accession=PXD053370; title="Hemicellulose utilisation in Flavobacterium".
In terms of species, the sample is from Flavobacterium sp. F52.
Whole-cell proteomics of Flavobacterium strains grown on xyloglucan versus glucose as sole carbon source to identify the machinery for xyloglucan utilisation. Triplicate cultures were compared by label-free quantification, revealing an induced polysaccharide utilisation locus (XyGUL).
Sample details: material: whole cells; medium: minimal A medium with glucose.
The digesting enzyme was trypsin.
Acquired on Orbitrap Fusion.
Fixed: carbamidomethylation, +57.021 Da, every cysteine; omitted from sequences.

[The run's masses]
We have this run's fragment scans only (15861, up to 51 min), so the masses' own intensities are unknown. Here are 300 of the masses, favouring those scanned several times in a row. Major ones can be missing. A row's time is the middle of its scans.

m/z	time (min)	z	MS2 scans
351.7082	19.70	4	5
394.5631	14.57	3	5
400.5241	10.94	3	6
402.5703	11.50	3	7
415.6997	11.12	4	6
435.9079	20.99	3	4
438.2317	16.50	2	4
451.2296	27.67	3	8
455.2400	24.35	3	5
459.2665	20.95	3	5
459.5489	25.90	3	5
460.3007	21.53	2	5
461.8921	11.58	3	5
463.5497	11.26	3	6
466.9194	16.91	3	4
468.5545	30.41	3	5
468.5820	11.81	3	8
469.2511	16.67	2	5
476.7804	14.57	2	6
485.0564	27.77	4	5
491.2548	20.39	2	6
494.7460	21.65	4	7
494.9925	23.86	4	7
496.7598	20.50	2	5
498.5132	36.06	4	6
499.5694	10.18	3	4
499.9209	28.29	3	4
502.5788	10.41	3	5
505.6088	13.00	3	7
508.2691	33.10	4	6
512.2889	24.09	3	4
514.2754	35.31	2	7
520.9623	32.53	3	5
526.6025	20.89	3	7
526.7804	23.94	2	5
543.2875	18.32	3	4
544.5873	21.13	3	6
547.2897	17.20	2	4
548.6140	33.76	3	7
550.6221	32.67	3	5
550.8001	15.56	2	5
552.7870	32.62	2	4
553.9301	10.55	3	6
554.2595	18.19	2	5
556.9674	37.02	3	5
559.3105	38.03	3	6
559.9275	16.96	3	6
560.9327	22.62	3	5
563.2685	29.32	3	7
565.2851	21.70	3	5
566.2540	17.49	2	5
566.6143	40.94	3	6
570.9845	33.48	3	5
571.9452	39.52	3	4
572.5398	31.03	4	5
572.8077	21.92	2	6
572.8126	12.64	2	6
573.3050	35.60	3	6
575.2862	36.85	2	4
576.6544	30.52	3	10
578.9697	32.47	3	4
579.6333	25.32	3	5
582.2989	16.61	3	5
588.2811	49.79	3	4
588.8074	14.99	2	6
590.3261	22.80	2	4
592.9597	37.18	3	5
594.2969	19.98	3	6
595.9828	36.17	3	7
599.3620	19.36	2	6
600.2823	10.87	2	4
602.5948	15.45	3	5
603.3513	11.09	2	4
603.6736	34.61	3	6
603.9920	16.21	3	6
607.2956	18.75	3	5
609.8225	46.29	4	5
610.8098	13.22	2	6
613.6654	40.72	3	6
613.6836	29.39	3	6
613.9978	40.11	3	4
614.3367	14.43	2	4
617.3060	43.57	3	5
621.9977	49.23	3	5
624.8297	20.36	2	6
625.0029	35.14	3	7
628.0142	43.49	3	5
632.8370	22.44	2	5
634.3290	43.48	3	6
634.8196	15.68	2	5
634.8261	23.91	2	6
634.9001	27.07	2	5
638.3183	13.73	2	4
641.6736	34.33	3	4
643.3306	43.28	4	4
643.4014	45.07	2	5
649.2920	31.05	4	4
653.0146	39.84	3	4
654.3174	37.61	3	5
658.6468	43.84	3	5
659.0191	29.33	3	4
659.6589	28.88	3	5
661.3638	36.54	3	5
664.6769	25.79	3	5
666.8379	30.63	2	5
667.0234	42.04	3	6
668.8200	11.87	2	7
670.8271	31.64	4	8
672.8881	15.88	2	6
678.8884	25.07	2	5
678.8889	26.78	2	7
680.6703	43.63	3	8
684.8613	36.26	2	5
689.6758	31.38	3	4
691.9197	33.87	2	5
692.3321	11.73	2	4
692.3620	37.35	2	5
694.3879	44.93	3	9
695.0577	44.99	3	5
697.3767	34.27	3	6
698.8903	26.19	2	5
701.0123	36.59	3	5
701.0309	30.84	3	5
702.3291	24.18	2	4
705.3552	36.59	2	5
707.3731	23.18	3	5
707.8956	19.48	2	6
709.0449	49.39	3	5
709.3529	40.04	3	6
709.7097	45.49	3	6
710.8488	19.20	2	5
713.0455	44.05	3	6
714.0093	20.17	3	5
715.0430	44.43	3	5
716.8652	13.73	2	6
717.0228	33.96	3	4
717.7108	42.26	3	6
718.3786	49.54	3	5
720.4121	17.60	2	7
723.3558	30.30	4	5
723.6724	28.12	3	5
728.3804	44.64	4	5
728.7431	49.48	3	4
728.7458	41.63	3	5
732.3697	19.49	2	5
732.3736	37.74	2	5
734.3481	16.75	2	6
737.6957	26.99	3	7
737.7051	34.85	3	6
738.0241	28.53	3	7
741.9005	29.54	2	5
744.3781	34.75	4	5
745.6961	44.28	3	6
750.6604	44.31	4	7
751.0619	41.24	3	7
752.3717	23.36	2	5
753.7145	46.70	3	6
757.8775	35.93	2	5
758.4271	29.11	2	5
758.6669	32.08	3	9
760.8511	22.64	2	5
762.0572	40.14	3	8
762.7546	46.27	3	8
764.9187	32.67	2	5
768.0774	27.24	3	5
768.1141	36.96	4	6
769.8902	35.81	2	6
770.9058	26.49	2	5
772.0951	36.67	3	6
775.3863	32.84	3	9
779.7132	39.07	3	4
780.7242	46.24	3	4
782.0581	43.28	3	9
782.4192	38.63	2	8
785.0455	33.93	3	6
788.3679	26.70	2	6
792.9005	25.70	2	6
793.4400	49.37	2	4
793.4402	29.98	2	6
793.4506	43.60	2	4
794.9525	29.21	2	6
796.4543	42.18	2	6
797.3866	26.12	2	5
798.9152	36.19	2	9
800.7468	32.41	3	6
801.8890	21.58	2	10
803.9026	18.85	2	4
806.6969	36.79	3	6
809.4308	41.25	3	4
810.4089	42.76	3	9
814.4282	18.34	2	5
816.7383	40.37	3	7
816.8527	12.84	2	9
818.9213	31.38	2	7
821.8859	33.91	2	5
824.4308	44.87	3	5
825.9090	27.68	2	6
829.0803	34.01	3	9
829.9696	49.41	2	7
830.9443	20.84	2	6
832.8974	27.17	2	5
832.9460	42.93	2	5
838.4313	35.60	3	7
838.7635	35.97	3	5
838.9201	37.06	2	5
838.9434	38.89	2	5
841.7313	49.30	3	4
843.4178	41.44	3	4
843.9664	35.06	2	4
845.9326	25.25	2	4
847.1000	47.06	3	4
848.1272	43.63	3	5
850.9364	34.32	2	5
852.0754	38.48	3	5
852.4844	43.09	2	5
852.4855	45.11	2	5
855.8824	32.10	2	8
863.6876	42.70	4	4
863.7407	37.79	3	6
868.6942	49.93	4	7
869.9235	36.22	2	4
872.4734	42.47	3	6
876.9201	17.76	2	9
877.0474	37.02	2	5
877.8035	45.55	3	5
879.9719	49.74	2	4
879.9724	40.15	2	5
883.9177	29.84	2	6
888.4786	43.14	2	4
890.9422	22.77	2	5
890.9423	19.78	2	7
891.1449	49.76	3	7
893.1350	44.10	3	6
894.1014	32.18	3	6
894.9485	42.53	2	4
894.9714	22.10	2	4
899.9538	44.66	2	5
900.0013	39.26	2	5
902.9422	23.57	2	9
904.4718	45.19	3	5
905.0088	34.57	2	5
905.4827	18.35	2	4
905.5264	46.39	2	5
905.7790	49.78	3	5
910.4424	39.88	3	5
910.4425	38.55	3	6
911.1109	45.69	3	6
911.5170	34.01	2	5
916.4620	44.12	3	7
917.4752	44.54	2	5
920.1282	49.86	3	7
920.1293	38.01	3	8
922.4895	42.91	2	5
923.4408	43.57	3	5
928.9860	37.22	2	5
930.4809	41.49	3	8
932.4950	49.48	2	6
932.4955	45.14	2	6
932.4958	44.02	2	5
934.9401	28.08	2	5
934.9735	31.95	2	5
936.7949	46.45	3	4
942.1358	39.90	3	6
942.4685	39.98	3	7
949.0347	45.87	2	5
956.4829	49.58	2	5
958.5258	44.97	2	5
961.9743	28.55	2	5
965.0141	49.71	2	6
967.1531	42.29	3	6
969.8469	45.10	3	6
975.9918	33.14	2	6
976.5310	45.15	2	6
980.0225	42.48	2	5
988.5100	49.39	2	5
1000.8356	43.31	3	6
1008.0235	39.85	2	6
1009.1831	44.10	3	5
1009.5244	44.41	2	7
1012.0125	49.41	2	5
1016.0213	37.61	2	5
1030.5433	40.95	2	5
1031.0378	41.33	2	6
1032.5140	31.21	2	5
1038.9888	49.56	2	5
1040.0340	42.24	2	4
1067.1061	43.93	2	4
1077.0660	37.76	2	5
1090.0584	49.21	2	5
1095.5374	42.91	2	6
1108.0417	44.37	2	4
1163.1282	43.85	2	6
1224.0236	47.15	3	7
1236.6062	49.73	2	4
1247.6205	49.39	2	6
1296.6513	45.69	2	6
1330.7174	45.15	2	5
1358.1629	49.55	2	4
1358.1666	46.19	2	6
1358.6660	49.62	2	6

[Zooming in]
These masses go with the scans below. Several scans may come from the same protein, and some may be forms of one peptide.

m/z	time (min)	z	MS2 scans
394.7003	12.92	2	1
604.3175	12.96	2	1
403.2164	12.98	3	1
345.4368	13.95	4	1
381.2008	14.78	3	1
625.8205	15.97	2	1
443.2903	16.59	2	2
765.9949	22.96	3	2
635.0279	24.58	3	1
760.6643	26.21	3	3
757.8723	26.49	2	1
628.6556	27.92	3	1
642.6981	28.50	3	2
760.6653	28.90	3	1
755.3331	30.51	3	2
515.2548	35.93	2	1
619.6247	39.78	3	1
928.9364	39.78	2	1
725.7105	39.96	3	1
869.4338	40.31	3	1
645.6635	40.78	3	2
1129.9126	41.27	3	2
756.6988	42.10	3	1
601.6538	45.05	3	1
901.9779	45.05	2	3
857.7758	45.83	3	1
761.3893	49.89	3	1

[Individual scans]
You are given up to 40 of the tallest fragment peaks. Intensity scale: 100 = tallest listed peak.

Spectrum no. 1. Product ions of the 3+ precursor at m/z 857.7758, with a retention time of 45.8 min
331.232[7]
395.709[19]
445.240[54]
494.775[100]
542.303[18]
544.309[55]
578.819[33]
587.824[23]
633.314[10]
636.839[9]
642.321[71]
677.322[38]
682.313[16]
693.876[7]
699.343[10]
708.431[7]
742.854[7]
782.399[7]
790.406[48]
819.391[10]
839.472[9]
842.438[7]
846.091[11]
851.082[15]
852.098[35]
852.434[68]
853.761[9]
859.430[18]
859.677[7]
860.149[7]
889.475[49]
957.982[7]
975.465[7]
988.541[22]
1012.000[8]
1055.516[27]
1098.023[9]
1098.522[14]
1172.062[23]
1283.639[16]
Ions assigned:
331.23  y3
633.31  y11-18(2+)
642.32  y11(2+)
677.32  b6
699.34  y12(2+)
708.43  y6
742.85  y13(2+)
790.41  b7
839.47  y7
852.10  parent-17(3+)
852.43  parent-17(3+)+i
889.48  b8
988.54  b9
1283.64  y11
Top candidate: YSPN[+0.9840]TIIVVVSNPMDTMTYLALK (probable)
Source protein: Malate dehydrogenase (mdh, A0AAC9GGR4, Flavobacterium anhuiense)

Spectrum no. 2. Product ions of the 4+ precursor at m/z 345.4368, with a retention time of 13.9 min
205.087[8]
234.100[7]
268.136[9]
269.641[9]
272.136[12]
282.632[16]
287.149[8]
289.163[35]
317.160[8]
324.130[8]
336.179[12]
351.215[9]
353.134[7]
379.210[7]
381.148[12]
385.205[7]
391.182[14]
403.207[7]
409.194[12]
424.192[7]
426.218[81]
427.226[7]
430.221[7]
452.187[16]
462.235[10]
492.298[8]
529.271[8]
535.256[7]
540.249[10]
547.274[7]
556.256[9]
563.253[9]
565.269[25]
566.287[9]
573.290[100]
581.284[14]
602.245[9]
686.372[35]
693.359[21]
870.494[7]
Ions assigned:
272.14  y2-17
287.15  y4(2+)
289.16  y2
324.13  internal GEH
379.21  internal HGAL
409.19  y3-17
426.22  y3
556.26  y4-17
563.25  b6-17
573.29  y4
686.37  y5
693.36  b7
870.49  y7
Top candidate: KGEHGALLFHNR (probable)
Source protein: Ribokinase-like domain-containing protein (NU08_0731, A0A444W232, Flavobacterium anhuiense)

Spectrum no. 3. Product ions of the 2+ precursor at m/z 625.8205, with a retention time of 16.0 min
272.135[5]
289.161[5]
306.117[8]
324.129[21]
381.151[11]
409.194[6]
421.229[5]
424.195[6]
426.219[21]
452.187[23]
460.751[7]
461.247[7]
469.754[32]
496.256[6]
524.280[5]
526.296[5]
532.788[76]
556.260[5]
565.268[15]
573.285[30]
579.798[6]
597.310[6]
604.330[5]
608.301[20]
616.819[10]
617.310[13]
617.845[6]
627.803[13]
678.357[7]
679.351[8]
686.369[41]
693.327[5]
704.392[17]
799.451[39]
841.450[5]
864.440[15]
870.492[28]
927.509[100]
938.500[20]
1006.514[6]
Against scan 2, this peptide measures about 128.09 Da lighter. The peaks in common include scan 2's y2, y3, y4, y5 and y7. Moved by the same mass: scan 2's b7 to 565.27 (b6 here).
Ions assigned:
272.14  y2-17
289.16  y2
306.12  b3-18
324.13  b3
381.15  b4
409.19  y3-17
424.20  a5
426.22  y3
452.19  b5
524.28  y9-17(2+)
532.79  y9(2+)
556.26  y4-17
565.27  b6
573.29  y4
597.31  y10(2+)
616.82  parent-18(2+)
617.31  parent-17(2+)
678.36  b7
686.37  y5
799.45  y6
870.49  y7
927.51  y8
Top candidate: GEHGALLFHNR (secure)
Source protein: Ribokinase-like domain-containing protein (NU08_0731, A0A444W232, Flavobacterium anhuiense)

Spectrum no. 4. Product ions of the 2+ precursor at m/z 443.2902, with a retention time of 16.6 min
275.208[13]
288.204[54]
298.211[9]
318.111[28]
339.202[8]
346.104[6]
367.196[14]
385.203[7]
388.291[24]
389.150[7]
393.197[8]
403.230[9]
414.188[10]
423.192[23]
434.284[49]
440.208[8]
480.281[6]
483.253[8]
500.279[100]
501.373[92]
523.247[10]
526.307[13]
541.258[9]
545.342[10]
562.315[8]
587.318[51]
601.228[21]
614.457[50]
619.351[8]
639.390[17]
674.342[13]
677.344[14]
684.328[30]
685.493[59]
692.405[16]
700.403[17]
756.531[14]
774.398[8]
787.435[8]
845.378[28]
Ions assigned:
275.21  y2
298.21  internal AIL
367.20  b4-18
385.20  b4
388.29  y3
434.28  parent-18(2+)
480.28  b5-18
501.37  y4
614.46  y5
685.49  y6
756.53  y7
Top candidate: EAAILLKK (secure)
Source protein: Delta-aminolevulinic acid dehydratase (hemB, A0AAC9CZC7, Flavobacterium anhuiense)

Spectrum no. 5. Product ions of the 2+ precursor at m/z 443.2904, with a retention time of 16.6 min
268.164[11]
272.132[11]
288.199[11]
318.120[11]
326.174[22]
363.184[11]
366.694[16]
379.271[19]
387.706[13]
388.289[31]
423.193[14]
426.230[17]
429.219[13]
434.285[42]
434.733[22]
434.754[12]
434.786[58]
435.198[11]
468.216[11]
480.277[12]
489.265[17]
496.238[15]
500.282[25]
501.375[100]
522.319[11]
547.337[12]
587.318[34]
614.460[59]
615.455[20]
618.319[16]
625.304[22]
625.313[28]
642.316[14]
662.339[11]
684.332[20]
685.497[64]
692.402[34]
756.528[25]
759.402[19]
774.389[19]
Same precursor as scan 4 and at about the same time. Shared peaks include that scan's y3, y4, y5, y6 and y7.
Ions assigned:
388.29  y3
434.29  parent-18(2+)
434.79  parent-17(2+)
480.28  b5-18
501.38  y4
614.46  y5
685.50  y6
756.53  y7
Top candidate: EAAILLKK (secure)
Source protein: Delta-aminolevulinic acid dehydratase (hemB, A0AAC9CZC7, Flavobacterium anhuiense)

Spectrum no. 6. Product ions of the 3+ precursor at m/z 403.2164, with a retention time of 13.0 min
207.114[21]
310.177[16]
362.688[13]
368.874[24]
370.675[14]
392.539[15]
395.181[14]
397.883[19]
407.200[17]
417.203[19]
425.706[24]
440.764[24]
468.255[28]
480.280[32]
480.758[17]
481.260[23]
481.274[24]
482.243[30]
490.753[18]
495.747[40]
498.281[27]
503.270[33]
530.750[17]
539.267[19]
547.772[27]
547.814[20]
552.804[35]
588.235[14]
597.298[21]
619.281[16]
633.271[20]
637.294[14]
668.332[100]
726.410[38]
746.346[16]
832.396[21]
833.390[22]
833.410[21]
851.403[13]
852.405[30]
Ions assigned:
310.18  y2
480.28  y4
482.24  y8-17(2+)
490.75  y8(2+)
539.27  y9-17(2+)
547.77  y9(2+)
852.41  y7
Top candidate: LNKDEQGIYK (probable)
Source protein: Putative outer membrane protein (NU08_1077, A0A444W344, Flavobacterium anhuiense)

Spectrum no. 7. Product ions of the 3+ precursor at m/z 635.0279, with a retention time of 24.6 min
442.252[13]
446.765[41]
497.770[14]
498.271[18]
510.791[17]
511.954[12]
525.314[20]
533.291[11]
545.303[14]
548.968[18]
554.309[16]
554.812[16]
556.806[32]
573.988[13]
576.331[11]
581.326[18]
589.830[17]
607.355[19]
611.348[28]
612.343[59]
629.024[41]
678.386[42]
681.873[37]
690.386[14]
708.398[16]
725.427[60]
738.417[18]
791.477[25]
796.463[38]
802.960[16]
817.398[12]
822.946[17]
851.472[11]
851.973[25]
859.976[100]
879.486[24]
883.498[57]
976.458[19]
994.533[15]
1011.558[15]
Ions assigned:
442.25  y8(2+)
446.77  b8(2+)
497.77  y9-17(2+)
510.79  b9(2+)
525.31  y4
545.30  b10-18(2+)
554.31  b10(2+)
554.81  b10(2+)+i
556.81  y10(2+)
589.83  b11(2+)
611.35  y16(3+)
612.34  y5
629.02  parent-18(3+)
678.39  b6
681.87  y12(2+)
708.40  y6-17
725.43  y6
738.42  y13(2+)
791.48  b7
796.46  y7
851.47  y15-17(2+)
859.98  y15(2+)
883.50  y8
994.53  y9-17
1011.56  y9
Top candidate: AIDKLHLTQSALSHQLK (secure)
Source protein: LysR family transcriptional regulator (NU08_2957, A0A444VWX3, Flavobacterium anhuiense)

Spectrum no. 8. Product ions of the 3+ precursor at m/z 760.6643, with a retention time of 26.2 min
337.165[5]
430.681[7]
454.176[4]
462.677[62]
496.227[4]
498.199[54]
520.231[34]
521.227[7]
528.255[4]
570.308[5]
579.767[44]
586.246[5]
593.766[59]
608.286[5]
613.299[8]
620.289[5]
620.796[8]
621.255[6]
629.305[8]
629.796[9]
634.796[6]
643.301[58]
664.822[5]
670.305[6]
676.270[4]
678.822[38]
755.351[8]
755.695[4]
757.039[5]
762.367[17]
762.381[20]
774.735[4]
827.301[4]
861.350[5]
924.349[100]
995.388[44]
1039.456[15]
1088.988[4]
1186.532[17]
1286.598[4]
Ions assigned:
430.68  y8-64(2+)
462.68  y8(2+)
498.20  y9(2+)
520.23  b11(2+)
593.77  b12(2+)
634.80  b13-17(2+)
643.30  b13(2+)
670.31  b14-17(2+)
676.27  y6-64
678.82  b14(2+)
827.30  y7
924.35  y8
995.39  y9
1039.46  b11
1186.53  b12
Top candidate: MAVSHAQAGADFVAPSDMM[+15.9949]DGR (outside chance); MAVSHAQAGADFVAPSDM[+15.9949]MDGR (outside chance)
Source protein: Delta-aminolevulinic acid dehydratase (hemB, A0AAC9CZC7, Flavobacterium anhuiense), if the peptide is right

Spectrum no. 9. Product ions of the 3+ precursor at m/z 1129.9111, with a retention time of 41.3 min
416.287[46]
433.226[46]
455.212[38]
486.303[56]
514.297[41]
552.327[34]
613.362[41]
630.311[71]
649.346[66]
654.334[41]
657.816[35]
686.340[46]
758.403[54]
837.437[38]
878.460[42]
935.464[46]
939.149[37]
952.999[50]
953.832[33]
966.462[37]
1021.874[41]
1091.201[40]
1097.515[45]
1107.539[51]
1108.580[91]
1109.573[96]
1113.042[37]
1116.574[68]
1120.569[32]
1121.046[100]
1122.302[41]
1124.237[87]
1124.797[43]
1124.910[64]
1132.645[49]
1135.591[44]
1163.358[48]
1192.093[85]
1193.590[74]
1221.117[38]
Ions assigned:
486.30  y4
649.35  b6
654.33  y13-64(2+)
657.82  y12(2+)
686.34  y13(2+)
758.40  b14(2+)
837.44  b16(2+)
1108.58  parent-64(3+)
1120.57  y10
1124.24  parent-17(3+)
1192.09  y23(2+)
Top candidate: TYLSLALDKPANDISAMVIGGHGDTTM[+15.9949]IPLTR (probable)
Source protein: Malate dehydrogenase (mdh, A0AAC9GGR4, Flavobacterium anhuiense)

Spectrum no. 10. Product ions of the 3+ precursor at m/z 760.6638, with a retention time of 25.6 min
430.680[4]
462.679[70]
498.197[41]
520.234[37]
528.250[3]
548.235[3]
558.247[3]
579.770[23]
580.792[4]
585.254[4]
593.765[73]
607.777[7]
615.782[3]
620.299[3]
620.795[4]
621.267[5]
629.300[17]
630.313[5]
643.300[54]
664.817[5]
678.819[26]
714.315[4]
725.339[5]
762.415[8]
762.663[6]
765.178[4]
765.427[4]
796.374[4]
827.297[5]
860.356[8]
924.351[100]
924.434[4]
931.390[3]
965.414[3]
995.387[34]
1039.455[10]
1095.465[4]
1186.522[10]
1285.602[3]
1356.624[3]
Ions assigned:
430.68  y8-64(2+)
462.68  y8(2+)
498.20  y9(2+)
520.23  b11(2+)
585.25  b12-17(2+)
593.77  b12(2+)
621.27  y11(2+)
643.30  b13(2+)
678.82  b14(2+)
725.34  b7
796.37  b8
827.30  y7
860.36  y8-64
924.35  y8
924.43  b10
931.39  y9-64
995.39  y9
1039.46  b11
1186.52  b12
1285.60  b13
1356.62  b14
Top candidate: MAVSHAQAGADFVAPSDMM[+15.9949]DGR (uncertain); MAVSHAQAGADFVAPSDM[+15.9949]MDGR (uncertain)
Source protein: Delta-aminolevulinic acid dehydratase (hemB, A0AAC9CZC7, Flavobacterium anhuiense)

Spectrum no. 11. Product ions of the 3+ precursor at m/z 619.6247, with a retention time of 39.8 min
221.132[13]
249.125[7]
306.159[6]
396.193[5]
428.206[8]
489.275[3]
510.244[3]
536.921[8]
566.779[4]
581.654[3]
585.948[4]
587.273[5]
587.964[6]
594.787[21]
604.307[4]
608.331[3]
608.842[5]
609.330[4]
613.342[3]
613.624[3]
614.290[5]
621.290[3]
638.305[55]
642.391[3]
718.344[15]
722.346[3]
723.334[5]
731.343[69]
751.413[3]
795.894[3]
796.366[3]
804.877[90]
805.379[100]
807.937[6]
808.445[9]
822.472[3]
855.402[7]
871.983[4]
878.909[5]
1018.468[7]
Ions assigned:
249.13  b2
396.19  b3
428.21  y7(2+)
489.28  y4
536.92  y13(3+)
587.27  y5-17
594.79  y10(2+)
604.31  y5
613.62  parent-18(3+)
638.31  y11(2+)
718.34  y6
722.35  y12-18(2+)
731.34  y12(2+)
796.37  y13-17(2+)
804.88  y13(2+)
805.38  y13(2+)+i
855.40  y7
1018.47  y8
Top candidate: TFFWSGLYHNDLNSR (secure)
Source protein: Ribokinase-like domain-containing protein (NU08_0731, A0A444W232, Flavobacterium anhuiense)

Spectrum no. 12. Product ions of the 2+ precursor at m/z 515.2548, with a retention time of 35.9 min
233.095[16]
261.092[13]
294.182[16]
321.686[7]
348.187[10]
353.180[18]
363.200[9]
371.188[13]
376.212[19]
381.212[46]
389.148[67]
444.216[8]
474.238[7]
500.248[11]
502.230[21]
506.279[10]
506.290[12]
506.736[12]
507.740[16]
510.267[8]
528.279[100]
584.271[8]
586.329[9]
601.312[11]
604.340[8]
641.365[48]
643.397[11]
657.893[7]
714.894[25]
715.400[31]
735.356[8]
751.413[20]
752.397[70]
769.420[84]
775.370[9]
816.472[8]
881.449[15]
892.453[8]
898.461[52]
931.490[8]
Ions assigned:
233.10  a2
261.09  b2
294.18  y2
363.20  y3-18
376.21  y6-18(2+)
381.21  y3
389.15  b3
474.24  a4
502.23  b4
506.74  parent-17(2+)
510.27  y4-18
528.28  y4
641.37  y5
751.41  y6-18
752.40  y6-17
769.42  y6
881.45  y7-17
898.46  y7
Top candidate: MEQLFSKF (secure)

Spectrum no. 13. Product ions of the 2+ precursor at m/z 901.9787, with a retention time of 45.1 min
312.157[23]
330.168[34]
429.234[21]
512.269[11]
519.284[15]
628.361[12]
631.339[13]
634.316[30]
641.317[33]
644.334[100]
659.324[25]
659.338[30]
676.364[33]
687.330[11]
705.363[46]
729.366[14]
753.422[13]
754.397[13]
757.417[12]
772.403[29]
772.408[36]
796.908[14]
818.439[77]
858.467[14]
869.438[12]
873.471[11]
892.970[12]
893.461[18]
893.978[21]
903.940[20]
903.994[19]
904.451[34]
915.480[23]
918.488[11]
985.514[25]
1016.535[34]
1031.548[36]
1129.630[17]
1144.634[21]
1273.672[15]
Ions assigned:
312.16  b3-18
330.17  b3
429.23  b4
512.27  b5-18
519.28  y4
634.32  y5
641.32  b6-18
659.32  b6
705.36  y6
754.40  b7-18
772.41  b7
818.44  y7
869.44  b8-17
892.97  parent-18(2+)
893.46  parent-17(2+)
985.51  b9
1031.55  y9
1144.63  y10
1273.67  y11
Top candidate: DTLVTELNVLADFQPK (secure)
Source protein: Ribokinase-like domain-containing protein (NU08_0731, A0A444W232, Flavobacterium anhuiense)

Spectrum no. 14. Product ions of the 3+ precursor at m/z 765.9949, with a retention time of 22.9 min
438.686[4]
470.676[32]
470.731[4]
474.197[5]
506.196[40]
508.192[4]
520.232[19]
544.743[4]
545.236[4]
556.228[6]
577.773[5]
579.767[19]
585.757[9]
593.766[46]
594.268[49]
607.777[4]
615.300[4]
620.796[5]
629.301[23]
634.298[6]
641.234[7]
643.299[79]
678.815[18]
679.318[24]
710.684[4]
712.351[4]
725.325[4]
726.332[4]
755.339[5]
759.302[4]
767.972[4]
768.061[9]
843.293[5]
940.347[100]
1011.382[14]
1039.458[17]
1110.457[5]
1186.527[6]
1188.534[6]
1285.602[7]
Ions assigned:
470.68  y8(2+)
474.20  y9-64(2+)
506.20  y9(2+)
520.23  b11(2+)
593.77  b12(2+)
594.27  b12(2+)+i
634.30  b13-18(2+)
641.23  y5
643.30  b13(2+)
678.82  b14(2+)
679.32  b14(2+)+i
843.29  y7
940.35  y8
1011.38  y9
1039.46  b11
1110.46  y10
1186.53  b12
1285.60  b13
Top candidate: MAVSHAQAGADFVAPSDM[+15.9949]M[+15.9949]DGR (probable)
Source protein: Delta-aminolevulinic acid dehydratase (hemB, A0AAC9CZC7, Flavobacterium anhuiense)

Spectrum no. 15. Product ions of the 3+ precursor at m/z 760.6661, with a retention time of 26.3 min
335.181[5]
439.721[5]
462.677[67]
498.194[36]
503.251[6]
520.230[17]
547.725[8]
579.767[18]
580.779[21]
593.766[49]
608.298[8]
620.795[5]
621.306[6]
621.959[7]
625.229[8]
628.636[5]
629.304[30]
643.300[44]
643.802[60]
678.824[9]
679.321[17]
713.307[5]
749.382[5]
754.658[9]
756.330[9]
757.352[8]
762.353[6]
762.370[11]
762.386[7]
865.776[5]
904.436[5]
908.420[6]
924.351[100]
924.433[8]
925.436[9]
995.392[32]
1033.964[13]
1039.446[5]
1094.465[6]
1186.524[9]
Ions assigned:
462.68  y8(2+)
498.19  y9(2+)
520.23  b11(2+)
547.73  y10(2+)
593.77  b12(2+)
643.30  b13(2+)
643.80  b13(2+)+i
678.82  b14(2+)
754.66  parent-18(3+)
762.35  b16-17(2+)
924.35  y8
924.43  b10
925.44  b10+i
995.39  y9
1039.45  b11
1094.47  y10
1186.52  b12
Top candidate: MAVSHAQAGADFVAPSDMM[+15.9949]DGR (outside chance); MAVSHAQAGADFVAPSDM[+15.9949]MDGR (outside chance)
Source protein: Delta-aminolevulinic acid dehydratase (hemB, A0AAC9CZC7, Flavobacterium anhuiense), if the peptide is right

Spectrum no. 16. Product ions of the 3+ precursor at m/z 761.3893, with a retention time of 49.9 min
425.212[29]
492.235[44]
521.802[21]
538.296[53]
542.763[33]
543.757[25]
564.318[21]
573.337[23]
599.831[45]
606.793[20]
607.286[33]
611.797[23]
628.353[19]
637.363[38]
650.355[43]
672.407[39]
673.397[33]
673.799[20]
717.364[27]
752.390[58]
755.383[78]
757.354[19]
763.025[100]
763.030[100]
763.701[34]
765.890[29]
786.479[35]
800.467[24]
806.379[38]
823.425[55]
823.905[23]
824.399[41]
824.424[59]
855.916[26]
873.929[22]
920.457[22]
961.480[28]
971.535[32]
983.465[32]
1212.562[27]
Ions assigned:
425.21  y3
492.24  y8(2+)
538.30  y4
542.76  y9(2+)
564.32  b12(2+)
573.34  b5
599.83  b13(2+)
606.79  y11(2+)
637.36  y5
650.36  b14(2+)
672.41  b6
752.39  y6
755.38  parent-18(3+)
765.89  b16(2+)
800.47  b8
823.43  y7
971.54  b10
983.47  y8
1212.56  y11
Top candidate: MKVTIVGAGNVGATCADVISYR (secure)
Source protein: Malate dehydrogenase (mdh, A0AAC9GGR4, Flavobacterium anhuiense)

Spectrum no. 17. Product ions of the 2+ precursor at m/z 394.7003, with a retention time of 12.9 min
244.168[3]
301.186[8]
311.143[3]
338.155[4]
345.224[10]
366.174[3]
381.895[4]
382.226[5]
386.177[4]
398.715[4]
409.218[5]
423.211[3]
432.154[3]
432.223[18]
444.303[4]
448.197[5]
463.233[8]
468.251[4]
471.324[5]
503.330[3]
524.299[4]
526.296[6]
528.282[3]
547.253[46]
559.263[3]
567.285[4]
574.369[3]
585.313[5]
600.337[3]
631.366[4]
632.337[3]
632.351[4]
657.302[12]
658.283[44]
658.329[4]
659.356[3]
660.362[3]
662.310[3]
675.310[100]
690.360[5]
Ions assigned:
244.17  y2
301.19  y3
338.16  y6(2+)
432.15  internal QDMG
432.22  y4
547.25  y5
657.30  y6-18
658.28  y6-17
675.31  y6
Top candidate: IQDMGPK (secure)
Source protein: Ribokinase-like domain-containing protein (NU08_0731, A0A444W232, Flavobacterium anhuiense)

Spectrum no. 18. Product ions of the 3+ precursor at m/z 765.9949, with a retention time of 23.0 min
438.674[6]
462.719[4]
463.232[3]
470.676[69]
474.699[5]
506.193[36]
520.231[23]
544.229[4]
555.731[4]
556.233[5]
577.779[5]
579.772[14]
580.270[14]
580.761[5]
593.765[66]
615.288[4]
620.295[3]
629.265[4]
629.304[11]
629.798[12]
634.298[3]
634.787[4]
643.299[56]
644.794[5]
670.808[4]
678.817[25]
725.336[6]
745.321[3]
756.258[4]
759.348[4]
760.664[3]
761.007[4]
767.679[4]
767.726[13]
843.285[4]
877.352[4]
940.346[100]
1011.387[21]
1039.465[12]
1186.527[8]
Same precursor as scan 14 and at about the same time. Recurring here: that scan's b12(2+), b13(2+), b14(2+), y7, y8, y8(2+), y9 and y9(2+).
Ions assigned:
438.67  y8-64(2+)
462.72  b10(2+)
470.68  y8(2+)
506.19  y9(2+)
520.23  b11(2+)
555.73  y10(2+)
556.23  y10(2+)+i
593.77  b12(2+)
629.27  y11(2+)
634.30  b13-18(2+)
634.79  b13-17(2+)
643.30  b13(2+)
678.82  b14(2+)
725.34  b7
756.26  y6
843.29  y7
877.35  y17-17(2+)
940.35  y8
1011.39  y9
1039.47  b11
1186.53  b12
Top candidate: MAVSHAQAGADFVAPSDM[+15.9949]M[+15.9949]DGR (probable)
Source protein: Delta-aminolevulinic acid dehydratase (hemB, A0AAC9CZC7, Flavobacterium anhuiense)

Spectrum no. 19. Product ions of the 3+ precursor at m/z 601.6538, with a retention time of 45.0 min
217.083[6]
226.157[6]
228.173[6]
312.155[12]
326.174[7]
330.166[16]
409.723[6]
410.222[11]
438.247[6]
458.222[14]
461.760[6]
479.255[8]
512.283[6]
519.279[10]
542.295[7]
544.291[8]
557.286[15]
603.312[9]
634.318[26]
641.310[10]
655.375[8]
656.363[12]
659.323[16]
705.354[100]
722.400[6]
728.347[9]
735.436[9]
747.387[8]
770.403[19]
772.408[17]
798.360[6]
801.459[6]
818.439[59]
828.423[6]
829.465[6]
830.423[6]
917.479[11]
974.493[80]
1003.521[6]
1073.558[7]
Same neutral mass as scan 13, at another charge and at about the same time. Recurring here: scan 13's b3, b6, b7, y5, y6 and y7.
Ions assigned:
217.08  b2
312.16  b3-18
330.17  b3
409.72  y7(2+)
458.22  internal TELN
634.32  y5
641.31  b6-18
659.32  b6
705.35  y6
772.41  b7
818.44  y7
Top candidate: DTLVTELNVLADFQPK (probable)
Source protein: Ribokinase-like domain-containing protein (NU08_0731, A0A444W232, Flavobacterium anhuiense)

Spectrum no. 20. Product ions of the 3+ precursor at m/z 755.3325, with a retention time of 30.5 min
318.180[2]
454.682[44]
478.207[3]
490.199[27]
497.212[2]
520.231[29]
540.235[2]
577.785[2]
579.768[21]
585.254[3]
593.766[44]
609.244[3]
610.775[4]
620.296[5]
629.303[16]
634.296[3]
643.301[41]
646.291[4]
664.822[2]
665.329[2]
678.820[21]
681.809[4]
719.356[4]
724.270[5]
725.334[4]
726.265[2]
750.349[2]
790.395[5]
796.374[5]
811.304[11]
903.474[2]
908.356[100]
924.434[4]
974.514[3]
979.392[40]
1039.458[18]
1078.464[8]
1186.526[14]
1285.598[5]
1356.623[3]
Relative to scan 14, the neutral mass is about 31.99 Da lighter. Shared peaks include scan 14's b11, b11(2+), b12, b12(2+), b13, b13(2+) and b14(2+). Moved by the same mass, divided by the ion's charge: scan 14's y5 to 609.24, y7 to 811.30, y8 to 908.36, y8(2+) to 454.68, y9 to 979.39.
Ions assigned:
318.18  internal FVA
454.68  y8(2+)
478.21  y4
490.20  y9(2+)
520.23  b11(2+)
585.25  b12-17(2+)
593.77  b12(2+)
609.24  y5
634.30  b13-18(2+)
643.30  b13(2+)
678.82  b14(2+)
724.27  y6
725.33  b7
796.37  b8
811.30  y7
908.36  y8
924.43  b10
979.39  y9
1039.46  b11
1078.46  y10
1186.53  b12
1285.60  b13
1356.62  b14
Top candidate: MAVSHAQAGADFVAPSDMMDGR (secure)
Source protein: Delta-aminolevulinic acid dehydratase (hemB, A0AAC9CZC7, Flavobacterium anhuiense)

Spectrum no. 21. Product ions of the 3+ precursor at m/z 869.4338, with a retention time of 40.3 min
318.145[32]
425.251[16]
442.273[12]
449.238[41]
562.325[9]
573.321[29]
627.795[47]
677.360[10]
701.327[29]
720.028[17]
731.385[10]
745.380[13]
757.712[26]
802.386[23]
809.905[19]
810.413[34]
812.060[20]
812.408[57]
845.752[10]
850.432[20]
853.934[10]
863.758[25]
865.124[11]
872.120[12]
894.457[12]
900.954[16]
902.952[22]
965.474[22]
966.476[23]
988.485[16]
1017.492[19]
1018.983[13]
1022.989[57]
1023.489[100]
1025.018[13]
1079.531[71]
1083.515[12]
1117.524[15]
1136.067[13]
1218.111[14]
Ions assigned:
318.15  b3-18
425.25  y4-17
442.27  y4
449.24  b4
562.33  b5
573.32  y5
627.80  y11(2+)
701.33  y12(2+)
745.38  b13(2+)
757.71  y20(3+)
802.39  y7
809.91  b14(2+)
810.41  b14(2+)+i
845.75  y22(3+)
850.43  y15(2+)
863.76  parent-17(3+)
900.95  y16(2+)
902.95  b16(2+)
965.47  y17(2+)
988.49  y9
1017.49  b18(2+)
1022.99  y18(2+)
1023.49  y18(2+)+i
1079.53  y19(2+)
1117.52  y10
1136.07  y20(2+)
Top candidate: ATYLIDETGKIFHESVNDMPLGR (secure)
Source protein: Thioredoxin peroxidase (NU08_4168, A0A444VSZ9, Flavobacterium anhuiense)

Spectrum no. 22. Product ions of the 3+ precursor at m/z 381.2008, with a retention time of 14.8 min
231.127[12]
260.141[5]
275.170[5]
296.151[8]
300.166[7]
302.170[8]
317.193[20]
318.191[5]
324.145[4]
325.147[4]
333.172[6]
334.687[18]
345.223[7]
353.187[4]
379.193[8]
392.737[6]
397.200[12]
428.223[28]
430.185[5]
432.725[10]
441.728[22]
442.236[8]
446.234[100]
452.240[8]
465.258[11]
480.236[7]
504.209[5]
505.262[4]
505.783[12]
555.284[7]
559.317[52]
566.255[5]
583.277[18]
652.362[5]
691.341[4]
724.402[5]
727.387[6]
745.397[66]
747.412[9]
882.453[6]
Ions assigned:
260.14  b2
296.15  internal HW-28
300.17  y3-17
317.19  y3
324.15  internal HW
379.19  b3-18
397.20  b3
428.22  y4-18
432.73  y7-18(2+)
441.73  y7(2+)
446.23  y4
452.24  internal KHW
505.78  y8(2+)
555.28  a4
559.32  y5
566.26  b4-17
583.28  b4
727.39  y6-18
745.40  y6
882.45  y7
Top candidate: MKHWIEAAR (secure)
Source protein: 1,4-dihydroxy-2-naphthoate octaprenyltransferase (menA, A0ABY0LMV2, Flavobacterium anhuiense)

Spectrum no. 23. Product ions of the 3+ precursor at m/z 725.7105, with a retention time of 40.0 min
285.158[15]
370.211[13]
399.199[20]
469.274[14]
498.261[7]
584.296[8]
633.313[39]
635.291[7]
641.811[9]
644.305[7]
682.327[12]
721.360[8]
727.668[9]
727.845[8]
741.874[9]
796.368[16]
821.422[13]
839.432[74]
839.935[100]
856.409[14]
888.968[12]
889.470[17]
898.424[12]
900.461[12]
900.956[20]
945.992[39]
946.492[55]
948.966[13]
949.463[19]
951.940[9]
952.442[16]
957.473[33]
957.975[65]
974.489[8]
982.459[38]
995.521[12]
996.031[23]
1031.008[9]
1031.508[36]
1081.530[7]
Ions assigned:
285.16  b3
399.20  b4
498.26  b5
682.33  y12-17(2+)
839.43  y15(2+)
839.94  y15(2+)+i
888.97  y16(2+)
889.47  y16(2+)+i
898.42  y8
945.99  y17(2+)
946.49  y17(2+)+i
949.46  b18-18(2+)
995.52  y18(2+)
996.03  y18(2+)+i
Top candidate: NAVNVPVTVFHVSGEYAMIK (probable)
Source protein: a variant or close relative of Delta-aminolevulinic acid dehydratase (hemB, A0AAC9CZC7, Flavobacterium anhuiense)

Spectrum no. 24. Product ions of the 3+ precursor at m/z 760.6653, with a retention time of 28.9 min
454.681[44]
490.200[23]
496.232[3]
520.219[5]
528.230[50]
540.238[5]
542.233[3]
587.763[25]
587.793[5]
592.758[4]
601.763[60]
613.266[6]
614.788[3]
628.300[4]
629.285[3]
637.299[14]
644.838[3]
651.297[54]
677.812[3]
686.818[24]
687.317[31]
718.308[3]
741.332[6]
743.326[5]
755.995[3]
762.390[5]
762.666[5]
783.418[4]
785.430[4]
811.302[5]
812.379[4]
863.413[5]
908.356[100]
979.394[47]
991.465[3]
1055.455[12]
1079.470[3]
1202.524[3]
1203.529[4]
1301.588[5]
Relative to scan 20, this peptide measures about 16.00 Da heavier. Recurring here: that scan's y7, y8, y8(2+), y9 and y9(2+). Shifted by that mass, divided by the ion's charge: scan 20's b7 to 741.33, b11 to 1055.46, b11(2+) to 528.23, b12 to 1202.52, b12(2+) to 601.76.
Ions assigned:
454.68  y8(2+)
490.20  y9(2+)
528.23  b11(2+)
542.23  b5
592.76  b12-18(2+)
601.76  b12(2+)
613.27  b6
651.30  b13(2+)
677.81  b14-18(2+)
686.82  b14(2+)
687.32  b14(2+)+i
741.33  b7
811.30  y7
908.36  y8
979.39  y9
1055.46  b11
1202.52  b12
1203.53  b12+i
1301.59  b13
Top candidate: M[+15.9949]AVSHAQAGADFVAPSDMMDGR (probable)
Source protein: Delta-aminolevulinic acid dehydratase (hemB, A0AAC9CZC7, Flavobacterium anhuiense)

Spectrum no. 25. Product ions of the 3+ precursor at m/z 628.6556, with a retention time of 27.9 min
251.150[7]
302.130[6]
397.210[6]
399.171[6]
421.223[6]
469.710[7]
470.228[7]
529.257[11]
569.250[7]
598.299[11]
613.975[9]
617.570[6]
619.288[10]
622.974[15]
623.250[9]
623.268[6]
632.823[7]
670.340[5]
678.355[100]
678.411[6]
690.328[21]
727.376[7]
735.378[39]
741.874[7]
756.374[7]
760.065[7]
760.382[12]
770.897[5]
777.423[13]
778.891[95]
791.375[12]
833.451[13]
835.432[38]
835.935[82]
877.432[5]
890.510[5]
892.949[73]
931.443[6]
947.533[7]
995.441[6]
Ions assigned:
397.21  b4-18
529.26  b5
622.97  parent-17(3+)
678.36  y11(2+)
735.38  y12(2+)
778.89  y13(2+)
835.43  y14(2+)
892.95  y15(2+)
Top candidate: VDISNPPSRNELTQWK (probable)
Source protein: Acyl-coenzyme A oxidase (SAMN02927916_2445, A0ABY0LRB4, Flavobacterium anhuiense)

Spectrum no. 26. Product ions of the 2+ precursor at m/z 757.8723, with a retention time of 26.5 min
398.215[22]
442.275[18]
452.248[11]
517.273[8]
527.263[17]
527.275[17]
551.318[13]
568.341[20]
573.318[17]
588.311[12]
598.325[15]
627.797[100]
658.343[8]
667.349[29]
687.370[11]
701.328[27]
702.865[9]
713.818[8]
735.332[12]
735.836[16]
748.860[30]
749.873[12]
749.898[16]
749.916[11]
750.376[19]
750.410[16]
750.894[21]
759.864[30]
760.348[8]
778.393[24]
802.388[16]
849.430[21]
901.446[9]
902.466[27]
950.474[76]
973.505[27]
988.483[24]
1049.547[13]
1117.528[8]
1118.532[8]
Relative to scan 21, the neutral mass is about 1091.55 Da lighter. The peaks in common include that scan's y4, y5, y7, y9, y10, y11(2+) and y12(2+).
Ions assigned:
398.22  b3
442.28  y4
527.26  b4
573.32  y5
627.80  y11(2+)
701.33  y12(2+)
748.86  parent-18(2+)
802.39  y7
901.45  y8
988.48  y9
1117.53  y10
1118.53  y10+i
Top candidate: IFHESVNDMPLGR (secure)
Source protein: Thioredoxin peroxidase (NU08_4168, A0A444VSZ9, Flavobacterium anhuiense)

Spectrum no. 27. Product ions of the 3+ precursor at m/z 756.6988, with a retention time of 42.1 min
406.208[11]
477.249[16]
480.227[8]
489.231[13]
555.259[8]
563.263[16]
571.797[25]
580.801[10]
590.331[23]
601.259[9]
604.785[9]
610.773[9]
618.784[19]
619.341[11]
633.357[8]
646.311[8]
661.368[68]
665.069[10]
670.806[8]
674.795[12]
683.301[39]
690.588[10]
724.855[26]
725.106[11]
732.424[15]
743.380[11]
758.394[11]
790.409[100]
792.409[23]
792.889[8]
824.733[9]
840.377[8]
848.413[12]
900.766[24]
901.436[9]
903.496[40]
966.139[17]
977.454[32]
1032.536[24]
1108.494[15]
Ions assigned:
406.21  y4
477.25  y5
571.80  y11-18(2+)
580.80  y11(2+)
590.33  y6
618.78  b10(2+)
661.37  y7
674.80  b11-17(2+)
683.30  b11(2+)
743.38  b6-18
790.41  y8
903.50  y9
1032.54  y10
1108.49  b9
Top candidate: FLNRTEAEM[+15.9949]QEIEALAAGMK (probable)
Source protein: Acyl-coenzyme A oxidase (SAMN02927916_2445, A0ABY0LRB4, Flavobacterium anhuiense)

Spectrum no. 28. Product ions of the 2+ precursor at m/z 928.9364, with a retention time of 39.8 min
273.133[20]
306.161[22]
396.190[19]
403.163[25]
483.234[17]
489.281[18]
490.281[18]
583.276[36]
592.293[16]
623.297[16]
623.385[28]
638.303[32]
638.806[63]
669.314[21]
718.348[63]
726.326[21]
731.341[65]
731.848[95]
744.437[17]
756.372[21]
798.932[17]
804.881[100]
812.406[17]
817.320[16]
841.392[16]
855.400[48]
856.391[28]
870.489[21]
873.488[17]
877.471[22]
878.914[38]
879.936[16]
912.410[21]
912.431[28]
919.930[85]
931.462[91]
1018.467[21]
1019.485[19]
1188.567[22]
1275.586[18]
Same neutral mass as scan 11, in a different charge state and at about the same time. Recurring here: that scan's b3, y4, y6, y7, y8, y11(2+), y12(2+) and y13(2+).
Ions assigned:
396.19  b3
489.28  y4
638.30  y11(2+)
669.31  b5
718.35  y6
726.33  b6
731.34  y12(2+)
731.85  y12(2+)+i
804.88  y13(2+)
855.40  y7
919.93  parent-18(2+)
1018.47  y8
1188.57  y10
1275.59  y11
Top candidate: TFFWSGLYHNDLNSR (secure)
Source protein: Ribokinase-like domain-containing protein (NU08_0731, A0A444W232, Flavobacterium anhuiense)

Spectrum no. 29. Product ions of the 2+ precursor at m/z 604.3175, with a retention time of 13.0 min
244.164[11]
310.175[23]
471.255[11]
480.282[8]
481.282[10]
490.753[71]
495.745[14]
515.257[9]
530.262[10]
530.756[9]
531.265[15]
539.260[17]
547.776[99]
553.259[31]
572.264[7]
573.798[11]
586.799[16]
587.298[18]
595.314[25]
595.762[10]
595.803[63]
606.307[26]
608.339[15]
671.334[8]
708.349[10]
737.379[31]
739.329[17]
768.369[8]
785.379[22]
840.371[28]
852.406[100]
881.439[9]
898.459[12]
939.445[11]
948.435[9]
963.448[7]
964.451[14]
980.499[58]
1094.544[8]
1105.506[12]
The same neutral mass as scan 6, at another charge and at about the same time. The peaks in common include scan 6's y2, y4, y7, y8(2+) and y9(2+).
Ions assigned:
310.18  y2
471.26  b4
480.28  y4
490.75  y8(2+)
531.27  b9(2+)
539.26  y9-17(2+)
547.78  y9(2+)
595.31  parent-18(2+)
595.80  parent-17(2+)
608.34  y5
737.38  y6
785.38  b7
852.41  y7
881.44  b8-17
898.46  b8
980.50  y8
1094.54  y9
Top candidate: LNKDEQGIYK (secure)
Source protein: Putative outer membrane protein (NU08_1077, A0A444W344, Flavobacterium anhuiense)

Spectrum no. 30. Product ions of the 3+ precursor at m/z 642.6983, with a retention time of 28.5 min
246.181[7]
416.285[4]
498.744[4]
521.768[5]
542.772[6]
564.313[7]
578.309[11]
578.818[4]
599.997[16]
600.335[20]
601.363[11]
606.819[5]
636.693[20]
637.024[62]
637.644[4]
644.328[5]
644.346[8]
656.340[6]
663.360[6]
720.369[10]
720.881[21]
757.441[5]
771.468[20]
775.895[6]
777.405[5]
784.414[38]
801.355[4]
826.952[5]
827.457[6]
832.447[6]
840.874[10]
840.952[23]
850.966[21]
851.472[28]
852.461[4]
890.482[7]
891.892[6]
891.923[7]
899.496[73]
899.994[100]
Ions assigned:
246.18  y2
416.29  y4
521.77  b9(2+)
578.31  b10(2+)
600.00  y17(3+)
600.34  y17(3+)+i
601.36  y6
606.82  b11(2+)
636.69  parent-18(3+)
637.02  parent-17(3+)
663.36  b12(2+)
771.47  y8
775.90  b15-17(2+)
784.41  b15(2+)
832.45  b16-17(2+)
840.95  b16(2+)
850.97  y16(2+)
851.47  y16(2+)+i
890.48  b17(2+)
899.50  y17(2+)
899.99  y17(2+)+i
Top candidate: KPGMTREELIGINAGIVK (secure)
Source protein: Malate dehydrogenase (mdh, A0AAC9GGR4, Flavobacterium anhuiense)

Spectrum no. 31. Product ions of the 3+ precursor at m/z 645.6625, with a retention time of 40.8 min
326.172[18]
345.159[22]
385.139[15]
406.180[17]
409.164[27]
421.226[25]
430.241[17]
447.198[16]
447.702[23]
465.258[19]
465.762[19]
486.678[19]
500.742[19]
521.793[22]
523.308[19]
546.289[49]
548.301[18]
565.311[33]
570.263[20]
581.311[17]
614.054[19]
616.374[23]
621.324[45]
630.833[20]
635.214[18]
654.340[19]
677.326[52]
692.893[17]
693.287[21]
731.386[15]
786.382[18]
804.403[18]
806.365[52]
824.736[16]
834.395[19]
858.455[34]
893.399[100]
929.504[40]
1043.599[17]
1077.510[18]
Ions assigned:
421.23  b8-17(2+)
447.20  y8(2+)
465.26  b9(2+)
465.76  b9(2+)+i
521.79  b10(2+)
546.29  y5
565.31  b11(2+)
621.32  b12-17(2+)
677.33  y6
806.37  y7
858.46  b8
893.40  y8
929.50  b9
1077.51  y10
Top candidate: KFPSIAVDAISEMGDNLK (probable)
Source protein: Thioredoxin peroxidase (NU08_4168, A0A444VSZ9, Flavobacterium anhuiense)

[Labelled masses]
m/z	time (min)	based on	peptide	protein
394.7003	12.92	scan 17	IQDMGPK	Ribokinase-like domain-containing protein (A0A444W232)
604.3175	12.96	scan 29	LNKDEQGIYK	Putative outer membrane protein (A0A444W344)
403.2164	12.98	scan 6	LNKDEQGIYK	Putative outer membrane protein (A0A444W344)
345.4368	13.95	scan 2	KGEHGALLFHNR	Ribokinase-like domain-containing protein (A0A444W232)
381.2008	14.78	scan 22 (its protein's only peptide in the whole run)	MKHWIEAAR	menA (rests on one peptide)
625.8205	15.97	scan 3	GEHGALLFHNR	Ribokinase-like domain-containing protein (A0A444W232)
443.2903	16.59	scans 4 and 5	EAAILLKK	hemB
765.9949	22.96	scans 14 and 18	MAVSHAQAGADFVAPSDM[+15.9949]M[+15.9949]DGR	hemB
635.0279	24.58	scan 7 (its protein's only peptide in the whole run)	AIDKLHLTQSALSHQLK	LysR family transcriptional regulator (A0A444VWX3) (rests on one peptide)
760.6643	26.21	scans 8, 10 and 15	MAVSHAQAGADFVAPSDMM[+15.9949]DGR (site uncertain)	hemB
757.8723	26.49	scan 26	IFHESVNDMPLGR	Thioredoxin peroxidase (A0A444VSZ9)
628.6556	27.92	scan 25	VDISNPPSRNELTQWK	Acyl-coenzyme A oxidase (A0ABY0LRB4)
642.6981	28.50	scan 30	KPGMTREELIGINAGIVK	mdh
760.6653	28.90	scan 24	M[+15.9949]AVSHAQAGADFVAPSDMMDGR	hemB
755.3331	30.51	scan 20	MAVSHAQAGADFVAPSDMMDGR	hemB
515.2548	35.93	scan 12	MEQLFSKF	-
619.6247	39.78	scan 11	TFFWSGLYHNDLNSR	Ribokinase-like domain-containing protein (A0A444W232)
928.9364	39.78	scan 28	TFFWSGLYHNDLNSR	Ribokinase-like domain-containing protein (A0A444W232)
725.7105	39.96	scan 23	NAVNVPVTVFHVSGEYAMIK	a variant or close relative of hemB
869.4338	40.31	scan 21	ATYLIDETGKIFHESVNDMPLGR	Thioredoxin peroxidase (A0A444VSZ9)
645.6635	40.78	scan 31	KFPSIAVDAISEMGDNLK	Thioredoxin peroxidase (A0A444VSZ9)
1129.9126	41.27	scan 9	TYLSLALDKPANDISAMVIGGHGDTTM[+15.9949]IPLTR	mdh
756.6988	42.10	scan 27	FLNRTEAEM[+15.9949]QEIEALAAGMK	Acyl-coenzyme A oxidase (A0ABY0LRB4)
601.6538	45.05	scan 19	DTLVTELNVLADFQPK	Ribokinase-like domain-containing protein (A0A444W232)
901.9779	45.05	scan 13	DTLVTELNVLADFQPK	Ribokinase-like domain-containing protein (A0A444W232)
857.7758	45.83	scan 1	YSPN[+0.9840]TIIVVVSNPMDTMTYLALK	mdh
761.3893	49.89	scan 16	MKVTIVGAGNVGATCADVISYR	mdh

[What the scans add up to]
- Scans 1, 9, 16 and 30: 4 peptides of Malate dehydrogenase (mdh, A0AAC9GGR4, Flavobacterium anhuiense). These scans cover residues 1-22, 83-100, 109-131 and 154-185 of its 311 residues.
- Scans 2, 3, 11, 13, 17, 19 and 28: 5 peptides of Ribokinase-like domain-containing protein (NU08_0731, A0A444W232, Flavobacterium anhuiense). These scans cover residues 80-110, 194-200 and 206-217 of its 307 residues.
- Scans 4, 5, 10, 14, 18, 20, 23 and 24: 3 peptides of Delta-aminolevulinic acid dehydratase (hemB, A0AAC9CZC7, Flavobacterium anhuiense) or of its close relatives. Scans 8 and 15 may belong here too.
- Scans 21, 26 and 31: 3 peptides of Thioredoxin peroxidase (NU08_4168, A0A444VSZ9, Flavobacterium anhuiense). These scans cover residues 7-24 and 143-165 of its 212 residues.
- Scans 25 and 27: 2 peptides of Acyl-coenzyme A oxidase (SAMN02927916_2445, A0ABY0LRB4, Flavobacterium anhuiense). These scans cover residues 52-67 and 486-505 of its 752 residues.